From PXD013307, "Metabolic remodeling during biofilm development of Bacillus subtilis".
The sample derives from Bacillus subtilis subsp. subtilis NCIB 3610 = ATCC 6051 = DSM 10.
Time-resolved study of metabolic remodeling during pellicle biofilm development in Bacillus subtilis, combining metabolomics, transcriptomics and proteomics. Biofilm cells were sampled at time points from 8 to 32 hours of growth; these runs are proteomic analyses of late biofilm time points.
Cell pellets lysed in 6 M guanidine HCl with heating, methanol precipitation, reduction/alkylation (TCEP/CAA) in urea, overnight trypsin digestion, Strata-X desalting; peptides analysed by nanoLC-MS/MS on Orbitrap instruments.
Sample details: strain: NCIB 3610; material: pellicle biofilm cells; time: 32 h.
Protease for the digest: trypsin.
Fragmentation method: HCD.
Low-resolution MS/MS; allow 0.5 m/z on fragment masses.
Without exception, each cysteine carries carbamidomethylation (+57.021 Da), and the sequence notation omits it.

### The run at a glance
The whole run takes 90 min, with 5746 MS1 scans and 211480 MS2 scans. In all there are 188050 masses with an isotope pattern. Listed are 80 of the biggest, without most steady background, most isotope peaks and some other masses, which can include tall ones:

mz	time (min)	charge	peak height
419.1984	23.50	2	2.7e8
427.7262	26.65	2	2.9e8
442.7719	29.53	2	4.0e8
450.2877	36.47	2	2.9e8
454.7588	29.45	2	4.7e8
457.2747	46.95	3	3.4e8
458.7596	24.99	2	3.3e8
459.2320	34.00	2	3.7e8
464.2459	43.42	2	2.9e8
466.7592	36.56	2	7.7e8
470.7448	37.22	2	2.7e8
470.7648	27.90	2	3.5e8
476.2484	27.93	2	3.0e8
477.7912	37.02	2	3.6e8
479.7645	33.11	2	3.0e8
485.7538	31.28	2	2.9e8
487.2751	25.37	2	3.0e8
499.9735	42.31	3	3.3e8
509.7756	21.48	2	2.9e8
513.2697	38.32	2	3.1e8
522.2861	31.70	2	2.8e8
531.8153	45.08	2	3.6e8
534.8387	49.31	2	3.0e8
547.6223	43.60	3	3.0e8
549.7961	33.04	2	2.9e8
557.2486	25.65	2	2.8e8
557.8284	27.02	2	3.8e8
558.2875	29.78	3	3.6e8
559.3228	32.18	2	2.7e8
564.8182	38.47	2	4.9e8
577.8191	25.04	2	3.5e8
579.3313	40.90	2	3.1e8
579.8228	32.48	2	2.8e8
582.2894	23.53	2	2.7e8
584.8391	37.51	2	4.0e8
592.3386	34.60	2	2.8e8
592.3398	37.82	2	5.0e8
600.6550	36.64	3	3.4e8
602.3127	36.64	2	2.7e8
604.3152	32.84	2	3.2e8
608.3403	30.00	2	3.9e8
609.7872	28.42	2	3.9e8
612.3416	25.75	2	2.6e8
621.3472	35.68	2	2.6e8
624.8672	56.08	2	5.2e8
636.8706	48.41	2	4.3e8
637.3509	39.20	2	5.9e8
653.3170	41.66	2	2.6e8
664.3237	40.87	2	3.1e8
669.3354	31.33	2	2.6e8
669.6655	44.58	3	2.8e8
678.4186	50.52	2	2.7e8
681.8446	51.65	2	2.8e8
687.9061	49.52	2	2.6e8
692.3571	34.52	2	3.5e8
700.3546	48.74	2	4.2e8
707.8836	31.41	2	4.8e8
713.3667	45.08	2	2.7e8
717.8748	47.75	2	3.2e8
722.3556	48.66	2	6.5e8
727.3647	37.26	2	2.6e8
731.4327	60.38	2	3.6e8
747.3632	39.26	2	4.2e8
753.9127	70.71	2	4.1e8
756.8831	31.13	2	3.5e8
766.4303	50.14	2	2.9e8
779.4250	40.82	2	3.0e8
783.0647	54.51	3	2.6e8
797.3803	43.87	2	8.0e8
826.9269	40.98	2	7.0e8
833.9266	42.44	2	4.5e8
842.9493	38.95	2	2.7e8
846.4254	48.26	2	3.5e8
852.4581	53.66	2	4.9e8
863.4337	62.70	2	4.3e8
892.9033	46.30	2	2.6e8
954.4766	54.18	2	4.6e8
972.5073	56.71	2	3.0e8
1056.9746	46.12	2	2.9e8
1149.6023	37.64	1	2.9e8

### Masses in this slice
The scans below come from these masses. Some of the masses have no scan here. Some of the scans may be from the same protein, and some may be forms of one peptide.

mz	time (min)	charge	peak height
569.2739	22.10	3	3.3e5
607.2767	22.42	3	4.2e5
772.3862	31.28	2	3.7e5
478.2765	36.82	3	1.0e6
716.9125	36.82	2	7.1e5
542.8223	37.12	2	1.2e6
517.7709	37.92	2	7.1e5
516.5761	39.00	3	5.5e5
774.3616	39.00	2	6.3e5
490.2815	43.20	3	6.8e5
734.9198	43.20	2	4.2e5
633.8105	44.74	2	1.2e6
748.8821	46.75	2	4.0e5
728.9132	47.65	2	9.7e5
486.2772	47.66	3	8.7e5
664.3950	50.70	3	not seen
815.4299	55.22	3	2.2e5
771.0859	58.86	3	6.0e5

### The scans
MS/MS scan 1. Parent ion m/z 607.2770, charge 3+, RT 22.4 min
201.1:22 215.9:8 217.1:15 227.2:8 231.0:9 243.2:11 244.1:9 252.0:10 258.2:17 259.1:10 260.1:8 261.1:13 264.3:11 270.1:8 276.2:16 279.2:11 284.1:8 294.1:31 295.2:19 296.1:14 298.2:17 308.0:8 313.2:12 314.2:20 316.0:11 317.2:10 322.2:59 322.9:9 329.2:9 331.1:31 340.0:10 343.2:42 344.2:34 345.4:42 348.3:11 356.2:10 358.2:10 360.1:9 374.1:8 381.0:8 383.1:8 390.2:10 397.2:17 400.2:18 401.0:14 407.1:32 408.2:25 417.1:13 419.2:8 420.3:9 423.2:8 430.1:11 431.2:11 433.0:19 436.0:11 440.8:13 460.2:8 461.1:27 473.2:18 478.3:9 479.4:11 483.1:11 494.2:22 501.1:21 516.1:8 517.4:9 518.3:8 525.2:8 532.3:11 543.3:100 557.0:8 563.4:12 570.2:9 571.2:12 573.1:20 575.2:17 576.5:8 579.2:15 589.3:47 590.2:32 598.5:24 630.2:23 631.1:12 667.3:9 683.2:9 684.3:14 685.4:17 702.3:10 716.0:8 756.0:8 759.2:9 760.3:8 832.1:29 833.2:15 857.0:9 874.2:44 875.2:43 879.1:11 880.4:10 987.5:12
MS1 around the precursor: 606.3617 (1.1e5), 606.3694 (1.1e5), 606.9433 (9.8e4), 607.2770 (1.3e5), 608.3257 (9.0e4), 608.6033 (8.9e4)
Peptide: RSGVTEEDIMQHCEK via the M+1 peak [secure, 98%]
Protein: Long-chain-fatty-acid--CoA ligase (lcfB, O07610)
Labelled peaks: 276.2 [y2]; 436.0 [y3]; 573.1 [y4]; 832.1 [y6]; 400.2 [b4]; 501.1 [b5]; 630.2 [b6]; 759.2 [b7]; 874.2 [b8]; 987.5 [b9]; 494.2 [b9²⁺]; 284.1 [b3-NH3]; 483.1 [b5-H2O]; 215.9 [a2]; 473.2 [y7²⁺ or a5]; 631.1 [b6+i]; 833.2 [y6+i]

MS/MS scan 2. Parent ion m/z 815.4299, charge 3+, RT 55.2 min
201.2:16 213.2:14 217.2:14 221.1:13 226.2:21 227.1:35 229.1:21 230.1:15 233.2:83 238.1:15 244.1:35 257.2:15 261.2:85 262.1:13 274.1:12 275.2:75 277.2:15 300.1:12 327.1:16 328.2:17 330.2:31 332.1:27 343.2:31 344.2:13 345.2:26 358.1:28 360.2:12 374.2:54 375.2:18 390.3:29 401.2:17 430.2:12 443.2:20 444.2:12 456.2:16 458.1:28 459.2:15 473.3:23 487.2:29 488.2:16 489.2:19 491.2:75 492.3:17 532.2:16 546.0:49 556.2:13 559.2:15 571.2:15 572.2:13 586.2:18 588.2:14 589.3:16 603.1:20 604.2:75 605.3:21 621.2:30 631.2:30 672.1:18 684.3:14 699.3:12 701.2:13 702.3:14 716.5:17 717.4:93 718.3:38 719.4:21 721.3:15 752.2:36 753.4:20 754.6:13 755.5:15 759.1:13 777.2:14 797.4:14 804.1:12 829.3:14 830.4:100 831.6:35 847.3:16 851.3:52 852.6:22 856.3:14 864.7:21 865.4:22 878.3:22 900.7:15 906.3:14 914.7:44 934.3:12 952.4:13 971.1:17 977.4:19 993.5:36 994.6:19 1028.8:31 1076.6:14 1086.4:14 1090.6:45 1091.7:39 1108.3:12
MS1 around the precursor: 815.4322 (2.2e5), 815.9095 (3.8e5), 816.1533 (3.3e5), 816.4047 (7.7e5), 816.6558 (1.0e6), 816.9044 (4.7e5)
Peptide: unassigned

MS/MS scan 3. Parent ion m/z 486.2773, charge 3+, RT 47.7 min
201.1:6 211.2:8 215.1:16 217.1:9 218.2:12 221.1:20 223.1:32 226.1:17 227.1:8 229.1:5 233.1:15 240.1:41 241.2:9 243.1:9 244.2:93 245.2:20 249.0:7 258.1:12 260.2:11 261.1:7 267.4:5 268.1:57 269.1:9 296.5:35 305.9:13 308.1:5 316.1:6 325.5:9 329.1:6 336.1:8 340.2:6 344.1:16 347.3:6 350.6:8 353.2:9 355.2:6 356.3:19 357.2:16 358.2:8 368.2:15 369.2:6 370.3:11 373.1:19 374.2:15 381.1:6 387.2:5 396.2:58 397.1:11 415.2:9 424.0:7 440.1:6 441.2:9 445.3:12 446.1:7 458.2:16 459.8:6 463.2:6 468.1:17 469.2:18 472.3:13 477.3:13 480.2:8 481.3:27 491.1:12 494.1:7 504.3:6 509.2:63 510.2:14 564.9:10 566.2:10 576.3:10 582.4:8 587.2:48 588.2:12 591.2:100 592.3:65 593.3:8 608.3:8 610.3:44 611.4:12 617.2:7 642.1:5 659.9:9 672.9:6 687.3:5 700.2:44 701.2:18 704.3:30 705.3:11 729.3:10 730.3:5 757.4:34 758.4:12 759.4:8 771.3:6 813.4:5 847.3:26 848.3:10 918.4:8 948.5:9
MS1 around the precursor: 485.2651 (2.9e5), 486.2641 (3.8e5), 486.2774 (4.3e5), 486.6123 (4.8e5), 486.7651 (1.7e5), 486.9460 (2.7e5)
Peptide: RPAAITFLDDIPK [secure, 99%]
Protein: Long-chain-fatty-acid--CoA ligase (lcfB, O07610)
Labelled peaks: 244.2 [y2]; 357.2 [y3]; 472.3 [y4]; 587.2 [y5]; 700.2 [y6]; 350.6 [y6²⁺]; 847.3 [y7]; 948.5 [y8]; 396.2 [b4]; 509.2 [b5]; 610.3 [b6]; 305.9 [b6²⁺]; 757.4 [b7]; 308.1 [b3-NH3]; 368.2 [a4]; 481.3 [a5]; 226.1 [a2 or y2-H2O]; 480.2 [precursor-H2O³⁺]; 397.1 [b4+i]; 510.2 [b5+i]; 588.2 [y5+i]; 611.4 [b6+i]; 701.2 [y6+i]; 758.4 [b7+i]; 848.3 [y7+i]

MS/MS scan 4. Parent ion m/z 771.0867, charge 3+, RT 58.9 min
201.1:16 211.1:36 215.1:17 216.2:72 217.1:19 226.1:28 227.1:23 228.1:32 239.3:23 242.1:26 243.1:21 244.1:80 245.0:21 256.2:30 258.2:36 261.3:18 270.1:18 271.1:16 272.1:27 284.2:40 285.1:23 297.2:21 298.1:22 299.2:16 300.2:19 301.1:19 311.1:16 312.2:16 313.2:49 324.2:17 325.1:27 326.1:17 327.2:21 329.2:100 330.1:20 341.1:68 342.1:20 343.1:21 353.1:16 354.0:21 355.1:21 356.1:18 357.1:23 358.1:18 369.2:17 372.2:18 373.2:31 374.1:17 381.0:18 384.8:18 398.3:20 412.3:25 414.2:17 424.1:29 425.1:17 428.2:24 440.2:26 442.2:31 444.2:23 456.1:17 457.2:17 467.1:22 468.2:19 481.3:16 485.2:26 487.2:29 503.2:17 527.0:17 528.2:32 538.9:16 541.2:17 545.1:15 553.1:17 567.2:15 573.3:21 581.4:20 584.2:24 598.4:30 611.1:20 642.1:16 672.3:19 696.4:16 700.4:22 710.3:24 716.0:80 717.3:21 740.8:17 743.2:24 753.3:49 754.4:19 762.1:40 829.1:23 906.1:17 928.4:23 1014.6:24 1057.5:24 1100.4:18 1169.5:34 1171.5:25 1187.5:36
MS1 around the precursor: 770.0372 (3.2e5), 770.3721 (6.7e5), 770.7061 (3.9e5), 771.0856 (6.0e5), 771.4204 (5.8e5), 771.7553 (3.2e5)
Peptide: AIVGVSQLLPLYESMHESLPK [secure, 99%]
Protein: Long-chain-fatty-acid--CoA ligase (lcfB, O07610)
Labelled peaks: 244.1 [y2]; 357.1 [y3]; 444.2 [y4]; 573.3 [y5]; 710.3 [y6]; 928.4 [y8]; 1057.5 [y9]; 716.0 [y12²⁺]; 829.1 [y14²⁺]; 1014.6 [y18²⁺]; 284.2 [b3]; 341.1 [b4]; 440.2 [b5]; 226.1 [y2-H2O]; 256.2 [a3]

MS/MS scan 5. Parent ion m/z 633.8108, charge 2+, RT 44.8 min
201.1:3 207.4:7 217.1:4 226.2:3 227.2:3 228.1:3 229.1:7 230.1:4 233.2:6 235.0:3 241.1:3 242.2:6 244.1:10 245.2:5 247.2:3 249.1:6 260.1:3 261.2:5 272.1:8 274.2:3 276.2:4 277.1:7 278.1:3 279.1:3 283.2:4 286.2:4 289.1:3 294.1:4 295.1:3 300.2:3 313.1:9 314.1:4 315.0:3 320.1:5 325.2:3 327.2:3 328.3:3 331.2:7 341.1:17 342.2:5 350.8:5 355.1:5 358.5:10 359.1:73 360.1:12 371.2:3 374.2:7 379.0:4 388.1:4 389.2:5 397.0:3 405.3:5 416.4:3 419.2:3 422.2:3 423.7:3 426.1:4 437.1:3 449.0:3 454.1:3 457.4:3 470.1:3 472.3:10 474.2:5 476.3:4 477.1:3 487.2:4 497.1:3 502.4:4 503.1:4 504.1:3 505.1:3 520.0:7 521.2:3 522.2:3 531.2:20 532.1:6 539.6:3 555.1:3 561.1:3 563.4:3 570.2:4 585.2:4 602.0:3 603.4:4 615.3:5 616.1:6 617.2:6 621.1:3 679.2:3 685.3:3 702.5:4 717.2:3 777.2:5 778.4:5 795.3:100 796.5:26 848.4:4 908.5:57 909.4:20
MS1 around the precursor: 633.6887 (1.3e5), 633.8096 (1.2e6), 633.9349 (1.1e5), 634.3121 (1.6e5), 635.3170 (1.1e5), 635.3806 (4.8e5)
Peptide: DGWLYTGDLAR [probable, 95%]
Protein: Long-chain-fatty-acid--CoA ligase (lcfB, O07610)
Labelled peaks: 474.2 [y4]; 531.2 [y5]; 795.3 [y7]; 908.5 [y8]; 472.3 [b4]; 617.2 [b5-H2O]; 341.1 [b3-H2O or y3-H2O]; 359.1 [b3 or y3]; 532.1 [y5+i]; 796.5 [y7+i]; 909.4 [y8+i]

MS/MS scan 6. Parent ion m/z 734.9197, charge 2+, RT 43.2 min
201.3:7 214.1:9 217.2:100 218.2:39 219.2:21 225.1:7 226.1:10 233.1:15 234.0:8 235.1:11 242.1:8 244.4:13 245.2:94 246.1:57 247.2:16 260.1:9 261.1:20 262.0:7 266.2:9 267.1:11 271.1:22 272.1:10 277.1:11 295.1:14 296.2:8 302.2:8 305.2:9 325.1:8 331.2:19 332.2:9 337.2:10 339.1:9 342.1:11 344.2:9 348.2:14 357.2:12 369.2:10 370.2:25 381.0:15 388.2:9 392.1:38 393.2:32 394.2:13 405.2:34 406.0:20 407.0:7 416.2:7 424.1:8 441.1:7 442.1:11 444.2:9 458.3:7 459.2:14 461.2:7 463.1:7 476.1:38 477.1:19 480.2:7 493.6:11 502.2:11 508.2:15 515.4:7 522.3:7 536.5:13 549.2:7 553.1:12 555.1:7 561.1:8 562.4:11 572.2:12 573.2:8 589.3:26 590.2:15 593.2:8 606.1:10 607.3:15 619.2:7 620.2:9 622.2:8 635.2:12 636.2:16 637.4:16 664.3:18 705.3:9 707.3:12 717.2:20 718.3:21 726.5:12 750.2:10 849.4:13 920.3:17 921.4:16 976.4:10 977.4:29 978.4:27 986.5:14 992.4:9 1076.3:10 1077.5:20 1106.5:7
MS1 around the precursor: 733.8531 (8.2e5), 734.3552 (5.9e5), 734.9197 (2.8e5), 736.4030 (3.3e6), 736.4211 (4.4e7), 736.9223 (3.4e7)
Peptide: GVNVIHVLGFQSAK [probable, 90%]
Protein: Dihydroorotate dehydrogenase B (NAD(+)), electron transfer subunit (pyrK, P25983)
Labelled peaks: 305.2 [y3]; 637.4 [y6]; 849.4 [y8]; 986.5 [y9]; 271.1 [b3]; 370.2 [b4]; 619.2 [y6-H2O]; 342.1 [a4]; 620.2 [b6 or y6-NH3]

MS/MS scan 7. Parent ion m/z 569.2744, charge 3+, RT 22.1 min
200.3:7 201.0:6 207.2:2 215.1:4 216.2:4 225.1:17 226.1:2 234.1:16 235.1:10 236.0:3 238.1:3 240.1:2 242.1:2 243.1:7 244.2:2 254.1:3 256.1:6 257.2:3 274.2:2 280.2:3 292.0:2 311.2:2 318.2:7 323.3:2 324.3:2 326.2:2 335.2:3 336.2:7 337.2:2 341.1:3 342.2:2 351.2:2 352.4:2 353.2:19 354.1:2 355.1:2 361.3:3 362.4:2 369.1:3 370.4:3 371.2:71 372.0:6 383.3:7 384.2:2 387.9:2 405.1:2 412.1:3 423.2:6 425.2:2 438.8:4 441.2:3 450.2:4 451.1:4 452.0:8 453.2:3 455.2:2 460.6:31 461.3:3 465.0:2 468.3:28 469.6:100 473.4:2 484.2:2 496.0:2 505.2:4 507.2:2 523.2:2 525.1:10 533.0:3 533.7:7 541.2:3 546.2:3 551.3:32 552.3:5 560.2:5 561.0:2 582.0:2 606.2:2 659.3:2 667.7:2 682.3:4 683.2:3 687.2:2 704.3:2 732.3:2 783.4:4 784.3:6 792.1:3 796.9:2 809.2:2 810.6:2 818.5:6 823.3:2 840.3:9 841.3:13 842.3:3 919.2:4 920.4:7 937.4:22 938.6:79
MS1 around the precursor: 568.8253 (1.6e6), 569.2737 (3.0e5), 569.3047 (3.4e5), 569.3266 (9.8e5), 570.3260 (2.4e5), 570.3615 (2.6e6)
Peptide: LEETASEKPDSIACR [probable, 90%]
Protein: Long-chain-fatty-acid--CoA ligase (lcfB, O07610)
Labelled peaks: 335.2 [y2]; 818.5 [y7]; 243.1 [b2]; 551.3 [b10²⁺]; 225.1 [b2-H2O]; 215.1 [a2]

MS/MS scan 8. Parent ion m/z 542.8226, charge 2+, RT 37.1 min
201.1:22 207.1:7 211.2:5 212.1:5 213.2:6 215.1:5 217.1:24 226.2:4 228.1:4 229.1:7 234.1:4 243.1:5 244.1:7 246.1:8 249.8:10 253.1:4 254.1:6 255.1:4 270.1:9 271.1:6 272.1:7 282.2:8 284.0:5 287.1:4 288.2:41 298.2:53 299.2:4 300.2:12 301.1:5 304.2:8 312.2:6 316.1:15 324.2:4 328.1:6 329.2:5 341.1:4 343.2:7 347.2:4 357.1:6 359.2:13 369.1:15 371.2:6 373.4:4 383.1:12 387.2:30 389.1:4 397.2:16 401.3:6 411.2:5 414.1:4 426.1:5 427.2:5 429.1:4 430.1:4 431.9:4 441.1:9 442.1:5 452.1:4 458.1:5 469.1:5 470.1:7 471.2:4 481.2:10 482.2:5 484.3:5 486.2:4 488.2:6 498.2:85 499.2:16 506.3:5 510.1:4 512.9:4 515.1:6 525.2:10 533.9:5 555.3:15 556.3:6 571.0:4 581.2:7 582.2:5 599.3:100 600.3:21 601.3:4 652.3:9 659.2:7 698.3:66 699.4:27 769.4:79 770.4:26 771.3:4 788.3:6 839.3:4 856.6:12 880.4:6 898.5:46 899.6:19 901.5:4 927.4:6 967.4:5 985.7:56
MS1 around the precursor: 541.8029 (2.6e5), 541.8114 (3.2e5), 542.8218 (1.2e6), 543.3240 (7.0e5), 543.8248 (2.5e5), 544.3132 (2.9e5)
Peptide: VSEAVTPLLR [secure, 99%]
Protein: Dihydroorotate dehydrogenase B (NAD(+)), electron transfer subunit (pyrK, P25983)
Labelled peaks: 288.2 [y2]; 401.3 [y3]; 498.2 [y4]; 599.3 [y5]; 300.2 [y5²⁺]; 698.3 [y6]; 769.4 [y7]; 898.5 [y8]; 985.7 [y9]; 316.1 [b3]; 387.2 [b4]; 486.2 [b5]; 270.1 [y2-H2O]; 383.1 [y3-H2O]; 481.2 [y4-NH3]; 298.2 [b3-H2O]; 369.1 [b4-H2O]; 359.2 [a4]; 499.2 [y4+i]; 600.3 [y5+i]; 699.4 [y6+i]; 770.4 [y7+i]; 899.6 [y8+i]

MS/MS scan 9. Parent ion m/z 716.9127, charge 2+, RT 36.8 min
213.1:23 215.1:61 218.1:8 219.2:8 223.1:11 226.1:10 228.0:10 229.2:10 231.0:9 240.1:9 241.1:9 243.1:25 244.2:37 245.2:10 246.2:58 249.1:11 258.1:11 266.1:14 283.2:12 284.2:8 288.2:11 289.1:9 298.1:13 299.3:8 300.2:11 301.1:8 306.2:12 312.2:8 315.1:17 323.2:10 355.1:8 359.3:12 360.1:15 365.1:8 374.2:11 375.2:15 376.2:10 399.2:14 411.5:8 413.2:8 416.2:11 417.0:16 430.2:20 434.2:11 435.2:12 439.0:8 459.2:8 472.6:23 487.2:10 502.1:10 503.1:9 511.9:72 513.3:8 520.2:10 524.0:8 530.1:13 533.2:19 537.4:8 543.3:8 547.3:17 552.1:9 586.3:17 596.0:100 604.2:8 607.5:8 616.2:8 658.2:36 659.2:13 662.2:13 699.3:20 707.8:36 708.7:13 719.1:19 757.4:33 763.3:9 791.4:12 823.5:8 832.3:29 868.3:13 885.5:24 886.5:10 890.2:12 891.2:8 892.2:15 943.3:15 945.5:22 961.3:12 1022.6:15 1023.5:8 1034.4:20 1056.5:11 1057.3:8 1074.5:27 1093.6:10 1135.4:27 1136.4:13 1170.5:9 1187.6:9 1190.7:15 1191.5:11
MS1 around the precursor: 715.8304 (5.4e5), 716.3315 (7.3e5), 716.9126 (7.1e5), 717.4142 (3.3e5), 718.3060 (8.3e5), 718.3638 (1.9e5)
Peptide: ELPAHQVGELIVK [secure, 99%]
Protein: Long-chain-fatty-acid--CoA ligase (lcfB, O07610)
Labelled peaks: 246.2 [y2]; 359.3 [y3]; 658.2 [y6]; 757.4 [y7]; 885.5 [y8]; 1022.6 [y9]; 511.9 [y9²⁺]; 1093.6 [y10]; 1190.7 [y11]; 596.0 [y11²⁺]; 243.1 [b2]; 832.3 [b8]; 961.3 [b9]; 1074.5 [b10]; 1187.6 [b11]; 530.1 [b5-H2O]; 1056.5 [b10-H2O]; 1170.5 [b11-NH3]; 215.1 [a2]; 312.2 [a3]; 520.2 [a5]; 707.8 [precursor-H2O²⁺]; 886.5 [y8+i]; 1023.5 [y9+i]; 1191.5 [y11+i]

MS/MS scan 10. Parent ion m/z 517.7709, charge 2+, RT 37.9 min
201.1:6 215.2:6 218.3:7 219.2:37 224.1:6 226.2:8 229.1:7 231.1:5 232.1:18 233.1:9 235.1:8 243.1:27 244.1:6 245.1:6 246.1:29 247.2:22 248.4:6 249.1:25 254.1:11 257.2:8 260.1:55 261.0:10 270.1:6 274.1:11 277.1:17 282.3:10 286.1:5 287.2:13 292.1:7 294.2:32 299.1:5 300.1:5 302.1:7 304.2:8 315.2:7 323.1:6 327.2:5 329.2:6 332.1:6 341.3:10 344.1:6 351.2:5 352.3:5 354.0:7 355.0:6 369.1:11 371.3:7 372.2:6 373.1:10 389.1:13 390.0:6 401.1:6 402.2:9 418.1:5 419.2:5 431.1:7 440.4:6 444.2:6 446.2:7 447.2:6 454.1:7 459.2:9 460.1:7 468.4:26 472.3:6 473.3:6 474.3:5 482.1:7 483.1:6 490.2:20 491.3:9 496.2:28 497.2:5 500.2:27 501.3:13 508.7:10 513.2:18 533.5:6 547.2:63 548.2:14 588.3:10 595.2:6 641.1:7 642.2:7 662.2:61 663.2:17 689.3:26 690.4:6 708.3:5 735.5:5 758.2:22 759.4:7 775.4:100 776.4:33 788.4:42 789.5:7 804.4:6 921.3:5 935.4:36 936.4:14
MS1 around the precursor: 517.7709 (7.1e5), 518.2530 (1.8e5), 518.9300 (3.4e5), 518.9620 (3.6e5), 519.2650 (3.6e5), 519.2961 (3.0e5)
Peptide: VCLDGPVFK [secure, 99%]
Protein: Dihydroorotate dehydrogenase B (NAD(+)), electron transfer subunit (pyrK, P25983)
Labelled peaks: 294.2 [y2]; 490.2 [y4]; 547.2 [y5]; 274.1 [y5²⁺]; 662.2 [y6]; 775.4 [y7]; 935.4 [y8]; 468.4 [y8²⁺]; 260.1 [b2]; 373.1 [b3]; 232.1 [a2]; 508.7 [precursor-H2O²⁺]; 491.3 [y4+i]; 548.2 [y5+i]; 663.2 [y6+i]; 776.4 [y7+i]; 936.4 [y8+i]

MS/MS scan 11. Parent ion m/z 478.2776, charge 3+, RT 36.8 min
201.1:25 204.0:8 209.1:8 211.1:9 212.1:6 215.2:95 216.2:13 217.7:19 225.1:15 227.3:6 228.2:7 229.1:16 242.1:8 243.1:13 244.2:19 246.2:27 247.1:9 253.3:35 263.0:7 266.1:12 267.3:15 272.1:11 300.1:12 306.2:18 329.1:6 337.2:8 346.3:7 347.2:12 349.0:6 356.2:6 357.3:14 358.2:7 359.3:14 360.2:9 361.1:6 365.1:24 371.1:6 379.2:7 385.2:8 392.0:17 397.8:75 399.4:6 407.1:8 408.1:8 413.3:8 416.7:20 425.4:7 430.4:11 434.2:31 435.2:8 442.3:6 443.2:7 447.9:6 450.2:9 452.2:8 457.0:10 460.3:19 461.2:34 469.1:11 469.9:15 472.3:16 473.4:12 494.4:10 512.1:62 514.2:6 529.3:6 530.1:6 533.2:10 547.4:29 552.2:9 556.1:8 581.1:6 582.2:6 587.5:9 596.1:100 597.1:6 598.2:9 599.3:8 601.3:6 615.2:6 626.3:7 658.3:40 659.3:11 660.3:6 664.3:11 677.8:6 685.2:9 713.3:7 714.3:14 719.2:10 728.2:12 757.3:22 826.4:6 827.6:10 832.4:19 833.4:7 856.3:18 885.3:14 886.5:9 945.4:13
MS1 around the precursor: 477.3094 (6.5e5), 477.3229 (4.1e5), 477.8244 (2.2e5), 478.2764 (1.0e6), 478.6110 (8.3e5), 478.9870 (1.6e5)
The same neutral mass as scan 9, at another charge and at about the same time. Recurring here: that scan's b2, b8, y2, y3, y6, y9²⁺ and y11²⁺.
Peptide: ELPAHQVGELIVK [secure, 99%]
Protein: Long-chain-fatty-acid--CoA ligase (lcfB, O07610)
Labelled peaks: 246.2 [y2]; 359.3 [y3]; 472.3 [y4]; 601.3 [y5]; 658.3 [y6]; 443.2 [y8²⁺]; 512.1 [y9²⁺]; 547.4 [y10²⁺]; 596.1 [y11²⁺]; 397.8 [y11³⁺]; 243.1 [b2]; 832.4 [b8]; 416.7 [b8²⁺]; 228.2 [y2-H2O]; 229.1 [y2-NH3]; 434.2 [y8-H2O²⁺]; 215.2 [a2]; 757.3 [y7 or b7-H2O]; 659.3 [y6+i]; 833.4 [b8+i]

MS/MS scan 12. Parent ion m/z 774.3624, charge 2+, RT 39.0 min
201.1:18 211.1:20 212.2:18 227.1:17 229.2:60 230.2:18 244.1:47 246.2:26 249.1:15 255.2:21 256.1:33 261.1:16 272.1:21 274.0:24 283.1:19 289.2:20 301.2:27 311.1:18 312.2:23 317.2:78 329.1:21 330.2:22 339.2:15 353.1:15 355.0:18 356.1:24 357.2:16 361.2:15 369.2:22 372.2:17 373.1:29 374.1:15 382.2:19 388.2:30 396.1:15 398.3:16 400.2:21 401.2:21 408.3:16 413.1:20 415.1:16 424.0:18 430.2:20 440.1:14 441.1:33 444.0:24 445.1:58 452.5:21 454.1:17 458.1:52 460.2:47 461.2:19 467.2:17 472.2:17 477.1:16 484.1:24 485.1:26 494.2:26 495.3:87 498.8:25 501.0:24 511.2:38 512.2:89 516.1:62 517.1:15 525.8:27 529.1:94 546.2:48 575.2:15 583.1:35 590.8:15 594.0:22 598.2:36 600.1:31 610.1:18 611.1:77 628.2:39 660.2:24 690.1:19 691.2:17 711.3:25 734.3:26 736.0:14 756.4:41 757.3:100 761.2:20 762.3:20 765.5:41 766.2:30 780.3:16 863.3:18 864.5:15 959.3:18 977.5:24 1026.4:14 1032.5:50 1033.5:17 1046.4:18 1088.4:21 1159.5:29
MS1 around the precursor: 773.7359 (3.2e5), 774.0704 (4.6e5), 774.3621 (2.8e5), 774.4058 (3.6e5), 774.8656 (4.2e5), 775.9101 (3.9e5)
Peptide: RDEDGYFYIVDR [probable, 90%]
Protein: Long-chain-fatty-acid--CoA ligase (lcfB, O07610)
Labelled peaks: 1032.5 [y8]; 272.1 [b2]; 516.1 [b4]; 1046.4 [b8]; 1159.5 [b9]; 372.2 [y3-NH3]; 255.2 [b2-NH3]; 244.1 [a2]; 373.1 [a3]; 765.5 [precursor-H2O²⁺]; 517.1 [b4+i]; 1033.5 [y8+i]

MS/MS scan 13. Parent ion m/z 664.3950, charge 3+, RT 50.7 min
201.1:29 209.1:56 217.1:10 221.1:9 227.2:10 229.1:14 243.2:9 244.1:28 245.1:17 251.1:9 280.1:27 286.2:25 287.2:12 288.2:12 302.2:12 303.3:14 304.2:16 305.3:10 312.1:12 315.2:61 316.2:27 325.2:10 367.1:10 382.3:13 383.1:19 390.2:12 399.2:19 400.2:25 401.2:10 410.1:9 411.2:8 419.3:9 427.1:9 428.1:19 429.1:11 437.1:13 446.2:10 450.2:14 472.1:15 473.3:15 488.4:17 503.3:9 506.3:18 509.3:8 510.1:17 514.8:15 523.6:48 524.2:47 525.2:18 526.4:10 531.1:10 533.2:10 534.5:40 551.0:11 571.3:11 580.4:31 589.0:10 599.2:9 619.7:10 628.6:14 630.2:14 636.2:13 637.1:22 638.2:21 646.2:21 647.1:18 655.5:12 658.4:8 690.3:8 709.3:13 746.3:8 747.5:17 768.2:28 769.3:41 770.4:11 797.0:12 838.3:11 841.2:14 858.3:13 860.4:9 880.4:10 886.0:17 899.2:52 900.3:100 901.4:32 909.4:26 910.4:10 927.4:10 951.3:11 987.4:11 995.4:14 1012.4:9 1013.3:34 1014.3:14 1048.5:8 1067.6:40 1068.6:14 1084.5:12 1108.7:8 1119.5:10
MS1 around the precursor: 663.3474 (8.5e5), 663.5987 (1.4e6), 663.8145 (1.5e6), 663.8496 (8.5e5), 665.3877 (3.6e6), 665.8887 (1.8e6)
Peptide: TALLVGGGVGVPPLQELSKR [probable, 90%]
Protein: Dihydroorotate dehydrogenase B (NAD(+)), electron transfer subunit (pyrK, P25983)
Labelled peaks: 303.3 [y2]; 390.2 [y3]; 503.3 [y4]; 1067.6 [y9]; 534.5 [y9²⁺]; 747.5 [y15²⁺]; 797.0 [y16²⁺]; 286.2 [b3]; 399.2 [b4]; 1068.6 [y9+i]

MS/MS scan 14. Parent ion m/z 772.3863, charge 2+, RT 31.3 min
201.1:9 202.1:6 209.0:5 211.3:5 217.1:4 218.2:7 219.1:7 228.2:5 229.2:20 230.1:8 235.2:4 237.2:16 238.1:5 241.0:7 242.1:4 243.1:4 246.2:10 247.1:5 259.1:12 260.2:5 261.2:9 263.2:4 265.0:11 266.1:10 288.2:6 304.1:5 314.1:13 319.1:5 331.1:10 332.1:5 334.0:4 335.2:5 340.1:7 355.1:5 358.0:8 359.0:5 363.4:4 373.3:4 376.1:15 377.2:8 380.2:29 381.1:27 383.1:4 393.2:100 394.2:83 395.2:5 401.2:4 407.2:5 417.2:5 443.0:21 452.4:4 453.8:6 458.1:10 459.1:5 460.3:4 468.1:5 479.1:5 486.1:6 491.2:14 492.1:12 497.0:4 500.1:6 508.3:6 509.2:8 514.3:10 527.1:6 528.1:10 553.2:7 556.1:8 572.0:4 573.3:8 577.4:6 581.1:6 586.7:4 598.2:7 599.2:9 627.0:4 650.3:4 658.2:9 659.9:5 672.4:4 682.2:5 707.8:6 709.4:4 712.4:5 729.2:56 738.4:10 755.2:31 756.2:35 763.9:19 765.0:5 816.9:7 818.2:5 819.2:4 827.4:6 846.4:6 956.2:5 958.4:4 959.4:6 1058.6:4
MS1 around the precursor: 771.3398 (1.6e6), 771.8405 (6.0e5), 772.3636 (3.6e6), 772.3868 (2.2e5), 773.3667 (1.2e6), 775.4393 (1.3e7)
Peptide: EVEEVLYSHPDVK [probable, 90%]
Protein: Long-chain-fatty-acid--CoA ligase (lcfB, O07610)
Labelled peaks: 246.2 [y2]; 458.1 [y4]; 229.2 [b2]; 228.2 [y2-H2O]; 577.4 [y5-H2O]; 827.4 [y7-H2O]; 211.3 [b2-H2O]; 340.1 [b3-H2O]; 201.1 [a2]

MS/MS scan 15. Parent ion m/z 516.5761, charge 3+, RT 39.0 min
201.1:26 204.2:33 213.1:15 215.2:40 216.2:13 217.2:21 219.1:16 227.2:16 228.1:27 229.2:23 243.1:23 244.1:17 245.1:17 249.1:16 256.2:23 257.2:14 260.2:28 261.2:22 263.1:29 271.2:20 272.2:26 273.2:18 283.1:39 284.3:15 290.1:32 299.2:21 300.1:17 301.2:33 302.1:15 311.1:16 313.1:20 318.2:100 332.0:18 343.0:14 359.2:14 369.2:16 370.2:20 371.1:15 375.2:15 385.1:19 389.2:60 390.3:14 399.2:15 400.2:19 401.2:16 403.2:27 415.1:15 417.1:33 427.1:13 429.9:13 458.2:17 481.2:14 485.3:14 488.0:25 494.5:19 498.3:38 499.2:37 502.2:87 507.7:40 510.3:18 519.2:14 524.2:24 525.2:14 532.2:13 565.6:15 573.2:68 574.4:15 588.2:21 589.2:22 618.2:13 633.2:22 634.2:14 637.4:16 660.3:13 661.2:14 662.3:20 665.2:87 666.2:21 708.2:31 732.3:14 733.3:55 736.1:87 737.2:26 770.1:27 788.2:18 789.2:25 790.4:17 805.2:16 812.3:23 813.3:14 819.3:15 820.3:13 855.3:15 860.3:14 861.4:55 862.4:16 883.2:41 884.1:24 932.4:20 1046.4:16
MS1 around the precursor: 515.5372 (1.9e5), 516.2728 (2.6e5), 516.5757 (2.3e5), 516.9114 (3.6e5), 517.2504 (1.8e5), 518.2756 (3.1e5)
Peptide: RDEDGYFYIVDR [secure, 99%]
Protein: Long-chain-fatty-acid--CoA ligase (lcfB, O07610)
Labelled peaks: 290.1 [y2]; 389.2 [y3]; 502.2 [y4]; 665.2 [y5]; 812.3 [y6]; 573.2 [b5]; 736.1 [b6]; 883.2 [b7]; 1046.4 [b8]; 390.3 [y3+i]; 666.2 [y5+i]; 737.2 [b6+i]; 813.3 [y6+i]; 884.1 [b7+i]

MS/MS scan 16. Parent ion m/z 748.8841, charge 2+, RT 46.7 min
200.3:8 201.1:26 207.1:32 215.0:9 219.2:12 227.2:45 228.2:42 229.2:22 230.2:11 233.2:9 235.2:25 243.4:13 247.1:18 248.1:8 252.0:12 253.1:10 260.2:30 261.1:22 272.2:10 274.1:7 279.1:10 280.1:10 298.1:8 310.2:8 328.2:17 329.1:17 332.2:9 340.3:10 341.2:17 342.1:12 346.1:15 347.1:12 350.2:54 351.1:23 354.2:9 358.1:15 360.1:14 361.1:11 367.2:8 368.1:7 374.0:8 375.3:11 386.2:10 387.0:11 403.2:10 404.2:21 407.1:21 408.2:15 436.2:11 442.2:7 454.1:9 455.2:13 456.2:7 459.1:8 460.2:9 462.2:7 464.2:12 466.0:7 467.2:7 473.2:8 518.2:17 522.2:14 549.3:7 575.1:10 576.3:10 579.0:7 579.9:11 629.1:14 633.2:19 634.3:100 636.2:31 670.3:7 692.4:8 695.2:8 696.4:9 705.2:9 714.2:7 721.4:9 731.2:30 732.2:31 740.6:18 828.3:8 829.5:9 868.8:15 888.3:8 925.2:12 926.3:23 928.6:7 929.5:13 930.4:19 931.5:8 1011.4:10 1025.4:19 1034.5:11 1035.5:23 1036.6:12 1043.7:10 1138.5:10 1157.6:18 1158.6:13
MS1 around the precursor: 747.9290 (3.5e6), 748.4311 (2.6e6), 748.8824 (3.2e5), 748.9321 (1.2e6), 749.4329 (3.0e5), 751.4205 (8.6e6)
Peptide: DMIIVGGYNVYPR [uncertain, 45%]
Protein: Long-chain-fatty-acid--CoA ligase (lcfB, O07610), if the peptide is right
Labelled peaks: 272.2 [y2]; 247.1 [b2]; 360.1 [b3]; 473.2 [b4]; 455.2 [b4-H2O]; 219.2 [a2]; 332.2 [a3]

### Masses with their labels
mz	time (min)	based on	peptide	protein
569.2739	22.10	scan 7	LEETASEKPDSIACR	lcfB
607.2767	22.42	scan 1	RSGVTEEDIMQHCEK via the M+1 peak	lcfB
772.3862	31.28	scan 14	EVEEVLYSHPDVK	lcfB
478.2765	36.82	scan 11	ELPAHQVGELIVK	lcfB
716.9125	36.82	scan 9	ELPAHQVGELIVK	lcfB
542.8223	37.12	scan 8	VSEAVTPLLR	pyrK
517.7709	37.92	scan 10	VCLDGPVFK	pyrK
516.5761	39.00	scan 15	RDEDGYFYIVDR	lcfB
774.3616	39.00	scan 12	RDEDGYFYIVDR	lcfB
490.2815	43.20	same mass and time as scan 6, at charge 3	GVNVIHVLGFQSAK	pyrK
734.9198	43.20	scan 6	GVNVIHVLGFQSAK	pyrK
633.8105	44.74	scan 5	DGWLYTGDLAR	lcfB
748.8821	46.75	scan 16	DMIIVGGYNVYPR (only a guess)	lcfB, if the peptide is right
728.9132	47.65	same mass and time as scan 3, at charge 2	RPAAITFLDDIPK	lcfB
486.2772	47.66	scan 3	RPAAITFLDDIPK	lcfB
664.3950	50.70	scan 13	TALLVGGGVGVPPLQELSKR	pyrK
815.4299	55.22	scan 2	unassigned	-
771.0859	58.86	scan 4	AIVGVSQLLPLYESMHESLPK	lcfB

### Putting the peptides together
- Scans 1, 3, 4, 5, 7, 9, 11, 12, 14 and 15: 8 peptides of Long-chain-fatty-acid--CoA ligase (lcfB, O07610). These scans cover residues 7-21, 101-121, 356-368, 389-411, 427-439, 463-477 and 484-496 of its 513 residues. Scan 16 may belong here too.
- Scans 6, 8, 10 and 13: 4 peptides of Dihydroorotate dehydrogenase B (NAD(+)), electron transfer subunit (pyrK, P25983). These scans cover residues 42-51, 109-128, 133-146 and 242-250 of its 256 residues.